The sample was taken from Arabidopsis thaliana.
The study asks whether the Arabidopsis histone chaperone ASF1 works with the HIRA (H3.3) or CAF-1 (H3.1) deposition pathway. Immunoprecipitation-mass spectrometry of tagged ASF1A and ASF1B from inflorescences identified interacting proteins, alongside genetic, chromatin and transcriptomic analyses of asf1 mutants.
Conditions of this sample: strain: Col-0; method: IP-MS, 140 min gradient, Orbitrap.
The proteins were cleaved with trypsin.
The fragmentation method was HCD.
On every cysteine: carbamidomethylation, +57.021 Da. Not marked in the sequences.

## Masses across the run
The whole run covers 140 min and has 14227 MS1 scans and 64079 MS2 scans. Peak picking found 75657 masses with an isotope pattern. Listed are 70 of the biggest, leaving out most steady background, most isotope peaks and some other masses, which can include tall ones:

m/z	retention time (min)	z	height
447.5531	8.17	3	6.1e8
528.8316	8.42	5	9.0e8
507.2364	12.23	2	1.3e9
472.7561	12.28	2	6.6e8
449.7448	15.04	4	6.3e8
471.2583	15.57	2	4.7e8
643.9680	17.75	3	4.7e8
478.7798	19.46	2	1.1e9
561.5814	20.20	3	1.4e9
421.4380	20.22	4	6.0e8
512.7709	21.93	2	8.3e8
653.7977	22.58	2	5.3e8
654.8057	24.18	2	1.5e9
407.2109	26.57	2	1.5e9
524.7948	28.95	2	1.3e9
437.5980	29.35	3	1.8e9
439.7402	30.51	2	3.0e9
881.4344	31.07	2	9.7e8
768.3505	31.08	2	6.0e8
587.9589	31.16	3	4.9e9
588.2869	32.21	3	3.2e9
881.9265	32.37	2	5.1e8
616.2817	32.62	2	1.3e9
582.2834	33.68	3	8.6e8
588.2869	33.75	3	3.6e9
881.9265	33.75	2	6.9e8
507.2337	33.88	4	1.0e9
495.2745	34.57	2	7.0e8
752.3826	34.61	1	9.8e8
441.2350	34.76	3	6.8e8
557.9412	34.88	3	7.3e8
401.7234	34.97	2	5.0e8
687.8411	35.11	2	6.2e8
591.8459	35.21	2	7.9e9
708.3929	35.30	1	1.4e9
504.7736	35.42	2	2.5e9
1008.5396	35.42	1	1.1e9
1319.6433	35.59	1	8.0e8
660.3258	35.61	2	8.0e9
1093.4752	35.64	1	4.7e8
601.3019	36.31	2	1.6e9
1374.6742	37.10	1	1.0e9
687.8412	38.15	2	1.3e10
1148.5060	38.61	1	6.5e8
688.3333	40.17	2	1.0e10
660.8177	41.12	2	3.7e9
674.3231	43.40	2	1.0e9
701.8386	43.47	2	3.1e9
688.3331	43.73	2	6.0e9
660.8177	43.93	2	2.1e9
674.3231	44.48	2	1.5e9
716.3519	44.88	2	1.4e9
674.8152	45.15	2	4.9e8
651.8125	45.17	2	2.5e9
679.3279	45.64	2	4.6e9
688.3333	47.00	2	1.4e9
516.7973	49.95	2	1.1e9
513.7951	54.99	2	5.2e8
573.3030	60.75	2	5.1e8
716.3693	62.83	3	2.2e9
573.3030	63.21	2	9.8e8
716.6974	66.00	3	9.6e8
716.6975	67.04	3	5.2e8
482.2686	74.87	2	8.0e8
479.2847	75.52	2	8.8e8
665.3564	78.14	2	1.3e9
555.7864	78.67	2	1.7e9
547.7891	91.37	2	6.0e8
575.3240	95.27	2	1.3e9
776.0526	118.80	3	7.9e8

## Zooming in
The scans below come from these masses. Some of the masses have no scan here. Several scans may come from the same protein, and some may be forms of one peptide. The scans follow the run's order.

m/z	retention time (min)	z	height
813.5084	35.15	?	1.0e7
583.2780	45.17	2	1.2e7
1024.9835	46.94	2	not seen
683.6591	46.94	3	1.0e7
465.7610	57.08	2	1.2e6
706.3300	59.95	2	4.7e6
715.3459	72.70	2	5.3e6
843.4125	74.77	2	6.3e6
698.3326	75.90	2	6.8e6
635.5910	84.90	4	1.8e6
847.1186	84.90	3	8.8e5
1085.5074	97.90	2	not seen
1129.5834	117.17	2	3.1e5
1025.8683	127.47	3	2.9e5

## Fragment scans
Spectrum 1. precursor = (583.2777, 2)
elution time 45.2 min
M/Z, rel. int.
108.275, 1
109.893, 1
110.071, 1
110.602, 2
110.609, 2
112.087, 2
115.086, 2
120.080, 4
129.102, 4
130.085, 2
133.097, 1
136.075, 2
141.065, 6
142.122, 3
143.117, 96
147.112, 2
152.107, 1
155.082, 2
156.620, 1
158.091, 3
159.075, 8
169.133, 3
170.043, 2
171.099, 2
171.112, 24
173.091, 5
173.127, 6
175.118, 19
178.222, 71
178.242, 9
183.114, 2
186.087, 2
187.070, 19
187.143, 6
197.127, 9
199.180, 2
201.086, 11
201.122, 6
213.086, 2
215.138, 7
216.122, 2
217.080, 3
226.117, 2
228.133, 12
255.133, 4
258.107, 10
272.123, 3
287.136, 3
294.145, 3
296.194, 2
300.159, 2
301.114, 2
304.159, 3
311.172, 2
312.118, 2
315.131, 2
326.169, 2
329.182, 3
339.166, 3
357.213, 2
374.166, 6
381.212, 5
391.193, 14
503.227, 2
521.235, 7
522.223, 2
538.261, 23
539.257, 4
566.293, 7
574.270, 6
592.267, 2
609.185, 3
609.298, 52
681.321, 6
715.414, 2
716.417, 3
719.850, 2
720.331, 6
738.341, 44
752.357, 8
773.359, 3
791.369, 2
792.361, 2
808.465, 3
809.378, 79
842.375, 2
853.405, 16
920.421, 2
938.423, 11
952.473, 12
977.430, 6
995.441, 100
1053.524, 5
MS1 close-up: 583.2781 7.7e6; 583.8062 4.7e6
Peak annotations:
- R-NH3 immonium, 112.087
- F immonium, 120.080
- a2, 143.117
- y1-NH3, 158.091
- internal GE-CO, 159.075
- b2, 171.112
- internal EA-CO, 173.091
- y1, 175.118
- internal GE, 187.070
- internal EA, 201.086
- internal SE, 217.080
- b3, 228.133
- internal GEA, 258.107
- internal AEA, 272.123
- y2-NH3, 287.136
- y2, 304.159
- b4-H2O, 339.166
- y3-NH3, 374.166
- y3, 391.193
- y4-NH3, 521.235
- y4, 538.261
- prec-H2O^2, 574.270
- y5-NH3, 592.267
- y5, 609.298
- y6-H2O, 720.331
- y6, 738.341
- y7-H2O, 791.369
- y7, 809.378
- y8, 938.423
- y9-H2O, 977.430
- y9, 995.441
Candidate: GIGEAEAFSER, 0.99
Protein: Exocyst complex component SEC3A (SEC3A, Q9SX85) (or a close relative)

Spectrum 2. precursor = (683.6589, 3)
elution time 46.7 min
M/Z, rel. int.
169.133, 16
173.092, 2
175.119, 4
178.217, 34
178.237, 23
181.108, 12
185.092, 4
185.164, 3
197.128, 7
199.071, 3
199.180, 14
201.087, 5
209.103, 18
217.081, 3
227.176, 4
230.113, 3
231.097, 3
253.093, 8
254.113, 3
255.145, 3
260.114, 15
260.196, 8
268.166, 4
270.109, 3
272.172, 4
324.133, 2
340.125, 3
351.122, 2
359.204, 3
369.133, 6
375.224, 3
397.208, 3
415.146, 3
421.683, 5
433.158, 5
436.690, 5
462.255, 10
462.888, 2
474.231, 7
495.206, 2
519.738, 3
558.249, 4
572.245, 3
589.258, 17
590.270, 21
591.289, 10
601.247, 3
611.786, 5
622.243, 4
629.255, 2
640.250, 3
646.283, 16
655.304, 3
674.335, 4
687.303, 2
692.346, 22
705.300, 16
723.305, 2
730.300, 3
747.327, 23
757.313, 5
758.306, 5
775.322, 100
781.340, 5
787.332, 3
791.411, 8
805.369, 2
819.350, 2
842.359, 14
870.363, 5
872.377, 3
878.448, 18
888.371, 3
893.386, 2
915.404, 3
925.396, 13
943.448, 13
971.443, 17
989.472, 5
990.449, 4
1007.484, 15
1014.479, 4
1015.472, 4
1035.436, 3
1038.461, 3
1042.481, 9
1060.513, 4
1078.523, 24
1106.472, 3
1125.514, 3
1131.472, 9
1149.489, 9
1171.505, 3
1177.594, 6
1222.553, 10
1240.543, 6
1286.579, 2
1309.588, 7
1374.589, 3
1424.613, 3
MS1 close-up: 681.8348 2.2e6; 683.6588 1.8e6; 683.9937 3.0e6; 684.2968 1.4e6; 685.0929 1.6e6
Peak annotations:
- internal PV-CO, 169.133
- internal AE-CO, 173.092
- internal PV, 197.128
- internal ES-H2O, 199.071
- internal AE, 201.087
- internal ES, 217.081
- internal TE, 231.097
- y2, 260.196
- internal PVA, 268.166
- y3, 375.224
- internal EPVA, 397.208
- internal STED, 433.158
- b8^2, 436.690
- y4, 462.255
- b4, 474.231
- b5, 589.258
- b6-NH3, 629.255
- b6, 646.283
- y6-H2O, 674.335
- y6, 692.346
- a7, 747.327
- b7-H2O, 757.313
- b7, 775.322
- y7, 791.411
- b8, 872.377
- y8, 878.448
- a9, 943.448
- b9, 971.443
- y9-H2O, 989.472
- y9, 1007.484
- a10, 1014.479
- b10, 1042.481
- y10-H2O, 1060.513
- y10, 1078.523
- y11, 1177.594
- b12-H2O, 1240.543
Candidate: RSTEDGEPVAESVTESDLK, 0.99
Protein: Exocyst complex component SEC3A (SEC3A, Q9SX85)

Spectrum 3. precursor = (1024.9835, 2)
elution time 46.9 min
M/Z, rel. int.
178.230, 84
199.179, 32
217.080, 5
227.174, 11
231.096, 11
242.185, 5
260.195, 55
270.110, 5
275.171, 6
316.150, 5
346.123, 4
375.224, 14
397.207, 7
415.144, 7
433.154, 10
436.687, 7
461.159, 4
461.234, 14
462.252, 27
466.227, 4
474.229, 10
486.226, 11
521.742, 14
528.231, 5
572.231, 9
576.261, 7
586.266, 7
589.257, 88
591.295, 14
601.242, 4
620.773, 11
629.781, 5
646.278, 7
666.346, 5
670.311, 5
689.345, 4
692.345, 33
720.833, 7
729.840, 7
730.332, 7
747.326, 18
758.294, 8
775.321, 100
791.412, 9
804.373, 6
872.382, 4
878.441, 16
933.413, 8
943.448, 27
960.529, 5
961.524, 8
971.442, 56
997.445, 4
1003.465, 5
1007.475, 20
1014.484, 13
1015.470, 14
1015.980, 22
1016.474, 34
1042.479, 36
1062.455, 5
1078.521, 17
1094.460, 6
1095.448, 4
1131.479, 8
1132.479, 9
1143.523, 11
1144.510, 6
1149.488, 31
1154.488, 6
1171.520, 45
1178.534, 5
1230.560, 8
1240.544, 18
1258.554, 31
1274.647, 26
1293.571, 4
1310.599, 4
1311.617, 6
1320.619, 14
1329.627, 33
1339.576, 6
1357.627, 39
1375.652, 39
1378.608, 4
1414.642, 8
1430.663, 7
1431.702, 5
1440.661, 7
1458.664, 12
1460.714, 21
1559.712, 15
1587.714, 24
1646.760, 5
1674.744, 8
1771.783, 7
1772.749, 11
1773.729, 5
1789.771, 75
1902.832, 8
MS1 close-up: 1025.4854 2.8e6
Same neutral mass as scan 2, in a different charge state and at about the same time. The peaks in common include scan 2's y2, y3, y4, y6, y7, y8, y9 and y10.
Peak annotations:
- internal ES, 217.080
- internal TE, 231.096
- y2-H2O, 242.185
- y2, 260.195
- internal ESV, 316.150
- internal TED, 346.123
- y3, 375.224
- internal EPVA, 397.207
- internal STED, 433.154
- y4, 462.252
- b4, 474.229
- b9^2, 486.226
- b10^2, 521.742
- b5-NH3, 572.231
- b11^2, 586.266
- b5, 589.257
- y5, 591.295
- b12-H2O^2, 620.773
- b12^2, 629.781
- b6, 646.278
- b13-H2O^2, 670.311
- y6, 692.345
- b14-H2O^2, 720.833
- b14^2, 729.840
- a7, 747.326
- b7-NH3, 758.294
- b7, 775.321
- y7, 791.412
- b8, 872.382
- y8, 878.441
- a9, 943.448
- b9, 971.442
- y9, 1007.475
- a10, 1014.484
- prec-H2O^2, 1015.980
- prec-NH3^2, 1016.474
- b10, 1042.479
- y10, 1078.521
- a11, 1143.523
- b11-NH3, 1154.488
- b11, 1171.520
- a12, 1230.560
- b12-H2O, 1240.544
- b12, 1258.554
- y12, 1274.647
- a13, 1329.627
- b13, 1357.627
- b14-H2O, 1440.661
- b14, 1458.664
- y14, 1460.714
- a15, 1559.712
- b15, 1587.714
- b16, 1674.744
- b17-H2O, 1771.783
- b17-NH3, 1772.749
- b17, 1789.771
- b18, 1902.832
Candidate: RSTEDGEPVAESVTESDLK, 0.99
Protein: Exocyst complex component SEC3A (SEC3A, Q9SX85)

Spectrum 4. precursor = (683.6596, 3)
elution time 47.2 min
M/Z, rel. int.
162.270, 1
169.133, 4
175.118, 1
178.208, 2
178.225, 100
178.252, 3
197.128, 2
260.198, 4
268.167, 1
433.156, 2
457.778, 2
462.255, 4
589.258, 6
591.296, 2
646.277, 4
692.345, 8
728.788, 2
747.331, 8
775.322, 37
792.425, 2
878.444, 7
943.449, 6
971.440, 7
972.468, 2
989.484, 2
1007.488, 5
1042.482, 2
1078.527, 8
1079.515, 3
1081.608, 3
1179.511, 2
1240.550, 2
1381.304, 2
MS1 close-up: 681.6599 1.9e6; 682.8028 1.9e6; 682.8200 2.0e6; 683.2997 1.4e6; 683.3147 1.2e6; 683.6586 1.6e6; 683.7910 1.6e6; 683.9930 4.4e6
Same precursor as scan 2 and at about the same time. Shared peaks include scan 2's b9, b10, y2, y4, y6, y8, y9 and y10.
Peak annotations:
- y2, 260.198
- internal PVA, 268.167
- internal STED, 433.156
- y4, 462.255
- b5, 589.258
- y5, 591.296
- b6, 646.277
- y6, 692.345
- b7, 775.322
- y8, 878.444
- a9, 943.449
- b9, 971.440
- y9-H2O, 989.484
- y9, 1007.488
- b10, 1042.482
- y10, 1078.527
- b12-H2O, 1240.550
Candidate: RSTEDGEPVAESVTESDLK, 0.99
Protein: Exocyst complex component SEC3A (SEC3A, Q9SX85)

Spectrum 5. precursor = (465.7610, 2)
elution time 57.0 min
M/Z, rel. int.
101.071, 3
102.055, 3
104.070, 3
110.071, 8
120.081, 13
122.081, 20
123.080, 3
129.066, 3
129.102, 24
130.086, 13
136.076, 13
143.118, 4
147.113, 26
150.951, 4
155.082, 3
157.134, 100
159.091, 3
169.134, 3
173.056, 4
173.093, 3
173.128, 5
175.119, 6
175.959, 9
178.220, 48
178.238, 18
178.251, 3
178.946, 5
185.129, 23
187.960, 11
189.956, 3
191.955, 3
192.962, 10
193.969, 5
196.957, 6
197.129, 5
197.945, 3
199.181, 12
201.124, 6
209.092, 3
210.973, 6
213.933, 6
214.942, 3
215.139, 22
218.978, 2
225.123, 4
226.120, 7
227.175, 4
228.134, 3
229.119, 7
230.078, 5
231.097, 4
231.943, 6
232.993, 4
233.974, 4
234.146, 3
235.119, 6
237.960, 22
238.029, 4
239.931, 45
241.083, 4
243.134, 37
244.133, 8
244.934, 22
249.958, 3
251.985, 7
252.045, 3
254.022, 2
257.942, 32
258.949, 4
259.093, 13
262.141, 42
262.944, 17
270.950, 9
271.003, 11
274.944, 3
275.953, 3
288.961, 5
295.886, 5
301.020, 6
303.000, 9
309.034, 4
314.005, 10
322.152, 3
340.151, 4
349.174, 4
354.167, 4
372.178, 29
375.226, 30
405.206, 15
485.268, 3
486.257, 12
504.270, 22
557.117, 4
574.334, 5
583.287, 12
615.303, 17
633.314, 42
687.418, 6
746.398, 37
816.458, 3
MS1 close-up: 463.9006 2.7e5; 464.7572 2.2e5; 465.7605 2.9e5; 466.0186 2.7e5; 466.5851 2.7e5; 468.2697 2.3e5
Peak annotations:
- E immonium, 102.055
- y1-H2O, 129.102
- y1-NH3, 130.086
- y1, 147.113
- a2, 157.134
- b2, 185.129
- y2-H2O, 244.133
- y2, 262.141
- internal IEE-H2O, 354.167
- internal IEE, 372.178
- y3, 375.226
- y4-H2O, 486.257
- y4, 504.270
- y5-H2O, 615.303
- y5, 633.314
- y6, 746.398
Candidate: ALIEELDK, 0.99
Protein: Exocyst complex component SEC3A (SEC3A, Q9SX85) (or a close relative)

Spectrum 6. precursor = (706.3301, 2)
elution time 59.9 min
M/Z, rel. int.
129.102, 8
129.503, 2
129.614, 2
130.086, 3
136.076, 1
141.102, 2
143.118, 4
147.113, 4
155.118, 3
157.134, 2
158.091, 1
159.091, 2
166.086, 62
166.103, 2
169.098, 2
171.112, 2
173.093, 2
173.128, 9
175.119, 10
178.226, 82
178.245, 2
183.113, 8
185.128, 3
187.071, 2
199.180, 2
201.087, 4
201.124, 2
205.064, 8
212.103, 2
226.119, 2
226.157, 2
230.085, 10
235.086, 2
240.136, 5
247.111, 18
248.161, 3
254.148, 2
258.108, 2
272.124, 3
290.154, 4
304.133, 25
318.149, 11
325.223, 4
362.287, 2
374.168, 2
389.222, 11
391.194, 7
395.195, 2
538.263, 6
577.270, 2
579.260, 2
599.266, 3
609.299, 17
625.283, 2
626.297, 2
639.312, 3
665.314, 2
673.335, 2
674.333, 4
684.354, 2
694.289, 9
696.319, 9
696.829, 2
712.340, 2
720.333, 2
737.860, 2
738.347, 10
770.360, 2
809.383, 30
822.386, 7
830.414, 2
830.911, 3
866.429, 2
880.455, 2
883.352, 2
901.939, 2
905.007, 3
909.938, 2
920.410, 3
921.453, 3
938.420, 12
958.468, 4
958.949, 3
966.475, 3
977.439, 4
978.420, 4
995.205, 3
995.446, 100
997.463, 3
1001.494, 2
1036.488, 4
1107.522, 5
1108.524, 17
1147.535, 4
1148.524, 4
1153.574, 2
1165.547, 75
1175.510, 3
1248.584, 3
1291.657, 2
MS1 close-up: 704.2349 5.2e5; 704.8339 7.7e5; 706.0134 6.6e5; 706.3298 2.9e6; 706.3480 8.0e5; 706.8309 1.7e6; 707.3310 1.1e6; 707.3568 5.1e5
Relative to scan 1, this peptide measures about 246.10 Da heavier. Shared peaks include that scan's y1, y3, y4, y5, y6, y7, y8 and y9.
Peak annotations:
- internal GI-CO, 143.118
- y1-NH3, 158.091
- internal GI, 171.112
- internal EA-CO, 173.093
- y1, 175.119
- b2-CH4SO, 183.113
- internal GE, 187.071
- internal EA, 201.087
- internal M(+15.99)G, 205.064
- b3-CH4SO, 240.136
- b2, 247.111
- internal GEA, 258.108
- internal AEA, 272.124
- b3, 304.133
- internal M(+15.99)GI, 318.149
- y3-NH3, 374.168
- y3, 391.194
- y4, 538.263
- y5, 609.299
- prec-CH4SO^2, 674.333
- y6-H2O, 720.333
- y6, 738.347
- y7, 809.383
- y8-H2O, 920.410
- y8, 938.420
- y9-H2O, 977.439
- y9-NH3, 978.420
- y9, 995.446
- y10, 1108.524
- y11-H2O, 1147.535
- y11-NH3, 1148.524
- y11, 1165.547
- y12-CH4SO, 1248.584
Candidate: VM(+15.99)GIGEAEAFSER, 0.99
Protein: Exocyst complex component SEC3A (SEC3A, Q9SX85)

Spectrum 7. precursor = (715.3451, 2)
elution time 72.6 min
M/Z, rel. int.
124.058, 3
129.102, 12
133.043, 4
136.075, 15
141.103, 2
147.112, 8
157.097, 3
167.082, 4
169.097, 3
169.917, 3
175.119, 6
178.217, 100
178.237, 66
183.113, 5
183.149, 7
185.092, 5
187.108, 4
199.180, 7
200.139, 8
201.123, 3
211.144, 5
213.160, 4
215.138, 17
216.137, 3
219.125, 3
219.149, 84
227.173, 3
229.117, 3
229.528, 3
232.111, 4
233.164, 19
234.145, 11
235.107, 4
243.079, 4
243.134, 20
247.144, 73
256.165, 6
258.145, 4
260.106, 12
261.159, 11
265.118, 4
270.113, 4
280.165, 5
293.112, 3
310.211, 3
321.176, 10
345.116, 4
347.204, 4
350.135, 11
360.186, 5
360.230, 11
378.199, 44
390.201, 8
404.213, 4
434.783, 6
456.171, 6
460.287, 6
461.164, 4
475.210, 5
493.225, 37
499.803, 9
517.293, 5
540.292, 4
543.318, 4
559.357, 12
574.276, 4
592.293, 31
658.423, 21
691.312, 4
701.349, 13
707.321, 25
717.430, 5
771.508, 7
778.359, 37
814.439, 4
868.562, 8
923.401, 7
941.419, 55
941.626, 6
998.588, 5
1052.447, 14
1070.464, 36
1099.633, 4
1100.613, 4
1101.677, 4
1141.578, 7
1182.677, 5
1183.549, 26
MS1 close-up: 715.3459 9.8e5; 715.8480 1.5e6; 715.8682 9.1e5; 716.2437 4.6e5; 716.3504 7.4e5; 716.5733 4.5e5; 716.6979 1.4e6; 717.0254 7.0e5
Peak annotations:
- y1-H2O, 129.102
- Y immonium, 136.075
- y1, 147.112
- internal LE-CO, 215.138
- y2-H2O, 216.137
- a2, 219.149
- internal FL-CO, 233.164
- y2, 234.145
- internal YA, 235.107
- internal LE, 243.134
- b2, 247.144
- internal FL, 261.159
- internal EY-CO, 265.118
- internal EY, 293.112
- y3, 321.176
- internal YAD, 350.135
- y4-H2O, 360.186
- b3, 360.230
- y4, 378.199
- internal FLE, 390.201
- y5-H2O, 475.210
- y5, 493.225
- y6, 592.293
- y7, 707.321
- y8, 778.359
- y9, 941.419
- y10-H2O, 1052.447
- y10, 1070.464
- y11, 1183.549
Candidate: VFLEYADVDGSSK, 0.99
Protein: Splicing factor U2af large subunit B (U2AF65B, Q8L716)

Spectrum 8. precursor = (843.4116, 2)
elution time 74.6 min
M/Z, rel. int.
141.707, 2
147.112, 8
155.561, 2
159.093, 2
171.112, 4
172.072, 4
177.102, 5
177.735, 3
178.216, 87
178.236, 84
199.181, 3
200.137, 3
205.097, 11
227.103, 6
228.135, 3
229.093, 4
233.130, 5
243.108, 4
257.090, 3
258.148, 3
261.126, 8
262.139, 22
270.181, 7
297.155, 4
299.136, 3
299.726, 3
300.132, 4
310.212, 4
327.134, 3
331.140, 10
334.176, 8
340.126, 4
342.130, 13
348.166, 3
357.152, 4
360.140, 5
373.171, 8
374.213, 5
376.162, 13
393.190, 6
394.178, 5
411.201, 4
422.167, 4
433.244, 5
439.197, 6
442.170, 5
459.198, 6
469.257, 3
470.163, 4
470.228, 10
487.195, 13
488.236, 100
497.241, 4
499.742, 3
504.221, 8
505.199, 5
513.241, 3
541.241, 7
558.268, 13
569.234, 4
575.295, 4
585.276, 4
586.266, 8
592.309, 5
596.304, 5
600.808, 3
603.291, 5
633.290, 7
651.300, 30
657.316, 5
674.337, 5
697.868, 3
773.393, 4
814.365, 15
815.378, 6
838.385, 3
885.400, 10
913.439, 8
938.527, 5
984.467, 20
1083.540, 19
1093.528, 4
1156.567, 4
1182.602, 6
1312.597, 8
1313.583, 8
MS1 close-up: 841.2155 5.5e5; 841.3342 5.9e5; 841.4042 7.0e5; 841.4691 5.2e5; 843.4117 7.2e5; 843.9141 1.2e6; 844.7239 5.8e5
Peak annotations:
- y1, 147.112
- internal VA, 171.112
- internal GN, 172.072
- a2, 177.102
- b2, 205.097
- internal PE, 227.103
- internal QV, 228.135
- internal GGN, 229.093
- internal YP-CO, 233.130
- internal NQ, 243.108
- internal YP, 261.126
- y2, 262.139
- internal VVA, 270.181
- internal GNQ, 300.132
- internal YY, 327.134
- internal AVY, 334.176
- internal PED, 342.130
- a4, 348.166
- internal GGNQ, 357.152
- y3-H2O, 373.171
- b4, 376.162
- internal VAVY, 433.244
- y4-H2O, 470.228
- b5-NH3, 487.195
- y4, 488.236
- internal AVYY, 497.241
- b5, 504.221
- a6, 575.295
- b6-H2O, 585.276
- b6-NH3, 586.266
- b6, 603.291
- y5-H2O, 633.290
- y5, 651.300
- b8, 773.393
- y6, 814.365
- y7, 913.439
- y8, 984.467
- y9, 1083.540
- y10, 1182.602
Candidate: FGGNQVVAVYYPEDK, 0.99
Protein: Splicing factor U2af large subunit B (U2AF65B, Q8L716)

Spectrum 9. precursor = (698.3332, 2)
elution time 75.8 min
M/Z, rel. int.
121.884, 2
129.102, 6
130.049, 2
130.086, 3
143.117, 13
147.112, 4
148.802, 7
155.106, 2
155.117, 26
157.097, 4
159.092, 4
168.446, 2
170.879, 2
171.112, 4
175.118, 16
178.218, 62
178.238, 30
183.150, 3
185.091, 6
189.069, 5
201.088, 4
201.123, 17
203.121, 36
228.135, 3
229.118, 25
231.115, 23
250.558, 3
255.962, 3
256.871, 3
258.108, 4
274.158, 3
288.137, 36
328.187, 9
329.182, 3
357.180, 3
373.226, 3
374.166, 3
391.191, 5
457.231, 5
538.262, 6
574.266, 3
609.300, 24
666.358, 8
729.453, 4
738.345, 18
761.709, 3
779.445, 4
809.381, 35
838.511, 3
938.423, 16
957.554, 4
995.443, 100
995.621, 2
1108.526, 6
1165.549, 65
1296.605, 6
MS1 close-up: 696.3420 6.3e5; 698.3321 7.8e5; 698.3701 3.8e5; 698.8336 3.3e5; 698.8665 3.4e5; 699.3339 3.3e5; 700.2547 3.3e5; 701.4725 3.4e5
Relative to scan 6, this peptide measures about 15.99 Da lighter. The peaks in common include scan 6's y4, y5, y6, y7, y8, y9, y10 and y11. Moved by the same mass: scan 6's b2 to 231.115, b3 to 288.137.
Peak annotations:
- internal GI-CO, 143.117
- internal GI, 171.112
- y1, 175.118
- internal MG, 189.069
- internal EA, 201.088
- a2, 203.121
- internal GIG, 228.135
- b2, 231.115
- internal GEA, 258.108
- b3, 288.137
- internal GIGE, 357.180
- y3-NH3, 374.166
- y3, 391.191
- y4, 538.262
- y11-H2O^2, 574.266
- y5, 609.300
- y6, 738.345
- y7, 809.381
- y8, 938.423
- y9, 995.443
- y10, 1108.526
- y11, 1165.549
- y12, 1296.605
Candidate: VMGIGEAEAFSER, 0.99
Protein: Exocyst complex component SEC3A (SEC3A, Q9SX85)

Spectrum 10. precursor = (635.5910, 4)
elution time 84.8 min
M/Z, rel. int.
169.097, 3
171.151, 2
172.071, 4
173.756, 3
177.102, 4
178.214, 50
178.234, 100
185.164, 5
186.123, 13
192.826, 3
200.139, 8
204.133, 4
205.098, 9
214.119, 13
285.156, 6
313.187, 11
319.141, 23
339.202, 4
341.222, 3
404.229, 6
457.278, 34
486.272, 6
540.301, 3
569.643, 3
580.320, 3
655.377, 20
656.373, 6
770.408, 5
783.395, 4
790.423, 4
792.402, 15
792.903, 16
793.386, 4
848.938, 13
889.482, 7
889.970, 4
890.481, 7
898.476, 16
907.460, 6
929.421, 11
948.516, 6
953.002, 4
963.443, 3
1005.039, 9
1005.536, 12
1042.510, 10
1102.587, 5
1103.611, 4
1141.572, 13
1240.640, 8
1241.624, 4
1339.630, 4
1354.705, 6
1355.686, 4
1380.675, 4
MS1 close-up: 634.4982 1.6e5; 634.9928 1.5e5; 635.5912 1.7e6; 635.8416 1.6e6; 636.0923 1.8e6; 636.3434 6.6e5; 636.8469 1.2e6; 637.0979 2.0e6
Peak annotations:
- a2, 177.102
- y2-H2O, 186.123
- y2, 204.133
- b2, 205.098
- internal GVG, 214.119
- internal GNL, 285.156
- internal VNV, 313.187
- b3, 319.141
- y5, 457.278
- y7, 655.377
- y8, 770.408
- y15-H2O^2, 783.395
- y15^2, 792.402
- y15^2 iso1, 792.903
- y16^2, 848.938
- y17-H2O^2, 889.482
- y17-NH3^2, 889.970
- y17^2, 898.476
- y9, 907.460
- y19^2, 1005.039
- y19^2 iso1, 1005.536
- y21-NH3^2, 1102.587
Candidate: FGNLVNVVIPRPNPDHDPTPGVGK, 0.90
Protein: Splicing factor U2af large subunit B (U2AF65B, Q8L716)

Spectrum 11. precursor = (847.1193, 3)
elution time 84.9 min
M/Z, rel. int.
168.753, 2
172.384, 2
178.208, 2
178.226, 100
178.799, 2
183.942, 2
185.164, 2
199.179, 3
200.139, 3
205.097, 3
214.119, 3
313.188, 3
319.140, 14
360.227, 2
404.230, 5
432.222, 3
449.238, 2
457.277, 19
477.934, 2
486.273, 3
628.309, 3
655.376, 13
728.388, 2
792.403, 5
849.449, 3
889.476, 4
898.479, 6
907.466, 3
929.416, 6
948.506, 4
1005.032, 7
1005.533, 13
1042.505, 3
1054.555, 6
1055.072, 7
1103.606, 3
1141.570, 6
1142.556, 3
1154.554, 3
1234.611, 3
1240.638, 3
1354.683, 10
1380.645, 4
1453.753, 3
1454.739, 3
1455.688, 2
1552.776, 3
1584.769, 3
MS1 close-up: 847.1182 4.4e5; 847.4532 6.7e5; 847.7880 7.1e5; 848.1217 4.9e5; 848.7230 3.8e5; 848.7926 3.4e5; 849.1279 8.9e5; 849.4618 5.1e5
Same neutral mass as scan 10, in a different charge state and at about the same time. Recurring here: that scan's b2, b3, y5, y7, y9, y15^2, y17^2 and y19^2.
Peak annotations:
- b2, 205.097
- internal GVG, 214.119
- internal VNV, 313.188
- b3, 319.140
- y4, 360.227
- a4, 404.230
- b4, 432.222
- y5, 457.277
- b6-NH3, 628.309
- y7, 655.376
- y15^2, 792.403
- y17-H2O^2, 889.476
- y17^2, 898.479
- y9, 907.466
- y19^2, 1005.032
- y19^2 iso1, 1005.533
- y20^2, 1054.555
Candidate: FGNLVNVVIPRPNPDHDPTPGVGK, 0.90
Protein: Splicing factor U2af large subunit B (U2AF65B, Q8L716)

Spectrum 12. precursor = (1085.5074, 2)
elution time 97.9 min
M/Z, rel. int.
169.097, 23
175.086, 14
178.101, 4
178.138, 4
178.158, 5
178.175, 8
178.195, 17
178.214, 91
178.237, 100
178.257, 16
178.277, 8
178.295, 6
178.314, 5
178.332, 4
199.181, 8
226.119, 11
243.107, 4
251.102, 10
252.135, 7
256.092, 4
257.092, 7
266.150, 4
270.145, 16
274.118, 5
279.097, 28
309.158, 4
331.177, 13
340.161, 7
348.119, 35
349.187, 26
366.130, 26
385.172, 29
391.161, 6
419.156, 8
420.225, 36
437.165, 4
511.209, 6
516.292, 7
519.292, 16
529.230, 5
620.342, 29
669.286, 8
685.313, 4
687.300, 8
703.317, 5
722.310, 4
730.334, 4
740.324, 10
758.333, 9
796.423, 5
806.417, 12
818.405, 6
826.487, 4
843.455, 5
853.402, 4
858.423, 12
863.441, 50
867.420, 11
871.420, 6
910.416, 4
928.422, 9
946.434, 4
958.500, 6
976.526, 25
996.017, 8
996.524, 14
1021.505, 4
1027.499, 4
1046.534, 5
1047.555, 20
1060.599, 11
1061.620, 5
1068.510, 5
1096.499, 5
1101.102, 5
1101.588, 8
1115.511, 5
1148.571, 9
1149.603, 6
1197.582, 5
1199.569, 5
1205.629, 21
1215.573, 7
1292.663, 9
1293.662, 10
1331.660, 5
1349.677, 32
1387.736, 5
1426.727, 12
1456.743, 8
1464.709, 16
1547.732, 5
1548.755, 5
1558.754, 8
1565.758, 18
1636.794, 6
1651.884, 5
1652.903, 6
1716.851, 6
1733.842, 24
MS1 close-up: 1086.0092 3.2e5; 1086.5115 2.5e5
Peak annotations: none
Candidate: unidentified

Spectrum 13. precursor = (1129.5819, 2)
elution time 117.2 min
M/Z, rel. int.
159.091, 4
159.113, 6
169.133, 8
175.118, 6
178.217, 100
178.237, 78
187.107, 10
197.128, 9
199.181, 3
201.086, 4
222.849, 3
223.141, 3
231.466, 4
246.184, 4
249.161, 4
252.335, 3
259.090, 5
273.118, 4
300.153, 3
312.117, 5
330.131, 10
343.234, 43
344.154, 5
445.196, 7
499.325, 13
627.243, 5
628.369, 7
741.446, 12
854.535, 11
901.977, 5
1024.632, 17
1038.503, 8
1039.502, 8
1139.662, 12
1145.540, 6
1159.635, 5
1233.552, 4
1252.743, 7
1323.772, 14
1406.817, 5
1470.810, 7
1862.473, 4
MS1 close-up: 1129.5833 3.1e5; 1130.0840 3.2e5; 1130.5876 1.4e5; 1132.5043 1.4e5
Peak annotations:
- a2, 159.113
- b2, 187.107
- y2, 246.184
- internal ASN, 273.118
- internal ALD, 300.153
- internal EEA-H2O, 312.117
- internal EEA, 330.131
- y3, 343.234
- internal ASNA, 344.154
- b4, 445.196
- y5, 499.325
- y6, 628.369
- y7, 741.446
- y8, 854.535
- y10, 1024.632
- y11, 1139.662
- y12, 1252.743
- y13, 1323.772
- y14-CH4SO, 1406.817
- y14, 1470.810
Candidate: SVEEASNAM(+15.99)ALDGIILEGVPVK, 0.99
Protein: Splicing factor U2af large subunit B (U2AF65B, Q8L716)

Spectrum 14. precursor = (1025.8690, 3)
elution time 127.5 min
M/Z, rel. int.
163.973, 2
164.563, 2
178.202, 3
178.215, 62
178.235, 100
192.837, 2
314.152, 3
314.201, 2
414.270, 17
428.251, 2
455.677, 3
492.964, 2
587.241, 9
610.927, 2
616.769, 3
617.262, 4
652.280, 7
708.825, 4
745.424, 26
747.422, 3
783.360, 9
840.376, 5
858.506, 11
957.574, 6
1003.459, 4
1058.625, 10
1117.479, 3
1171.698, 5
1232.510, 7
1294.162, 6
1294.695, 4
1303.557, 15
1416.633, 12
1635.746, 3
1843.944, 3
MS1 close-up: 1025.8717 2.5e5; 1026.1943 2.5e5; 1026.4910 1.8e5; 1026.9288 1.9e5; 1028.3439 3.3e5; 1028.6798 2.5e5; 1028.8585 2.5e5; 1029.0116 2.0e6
Peak annotations: none
Candidate: unidentified

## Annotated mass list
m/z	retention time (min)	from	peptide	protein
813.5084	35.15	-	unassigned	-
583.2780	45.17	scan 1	GIGEAEAFSER	SEC3A (or a close relative)
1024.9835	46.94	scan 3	RSTEDGEPVAESVTESDLK	SEC3A
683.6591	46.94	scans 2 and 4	RSTEDGEPVAESVTESDLK	SEC3A
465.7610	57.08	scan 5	ALIEELDK	SEC3A (or a close relative)
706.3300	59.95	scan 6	VM(+15.99)GIGEAEAFSER	SEC3A
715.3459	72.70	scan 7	VFLEYADVDGSSK	U2AF65B
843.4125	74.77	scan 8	FGGNQVVAVYYPEDK	U2AF65B
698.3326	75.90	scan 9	VMGIGEAEAFSER	SEC3A
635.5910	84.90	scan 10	FGNLVNVVIPRPNPDHDPTPGVGK	U2AF65B
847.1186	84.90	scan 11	FGNLVNVVIPRPNPDHDPTPGVGK	U2AF65B
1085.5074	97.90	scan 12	unassigned	-
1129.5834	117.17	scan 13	SVEEASNAM(+15.99)ALDGIILEGVPVK	U2AF65B
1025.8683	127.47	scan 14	unassigned	-

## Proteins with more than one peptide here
- Scans 1, 2, 3, 4, 5, 6 and 9: 4 peptides of Exocyst complex component SEC3A (SEC3A, Q9SX85). These scans cover residues 176-194, 218-230 and 307-314 of its 887 residues. 2 of the peptides could also come from a close relative.
- Scans 7, 8, 10, 11 and 13: 4 peptides of Splicing factor U2af large subunit B (U2AF65B, Q8L716). These scans cover residues 311-332, 521-557 and 567-581 of its 589 residues.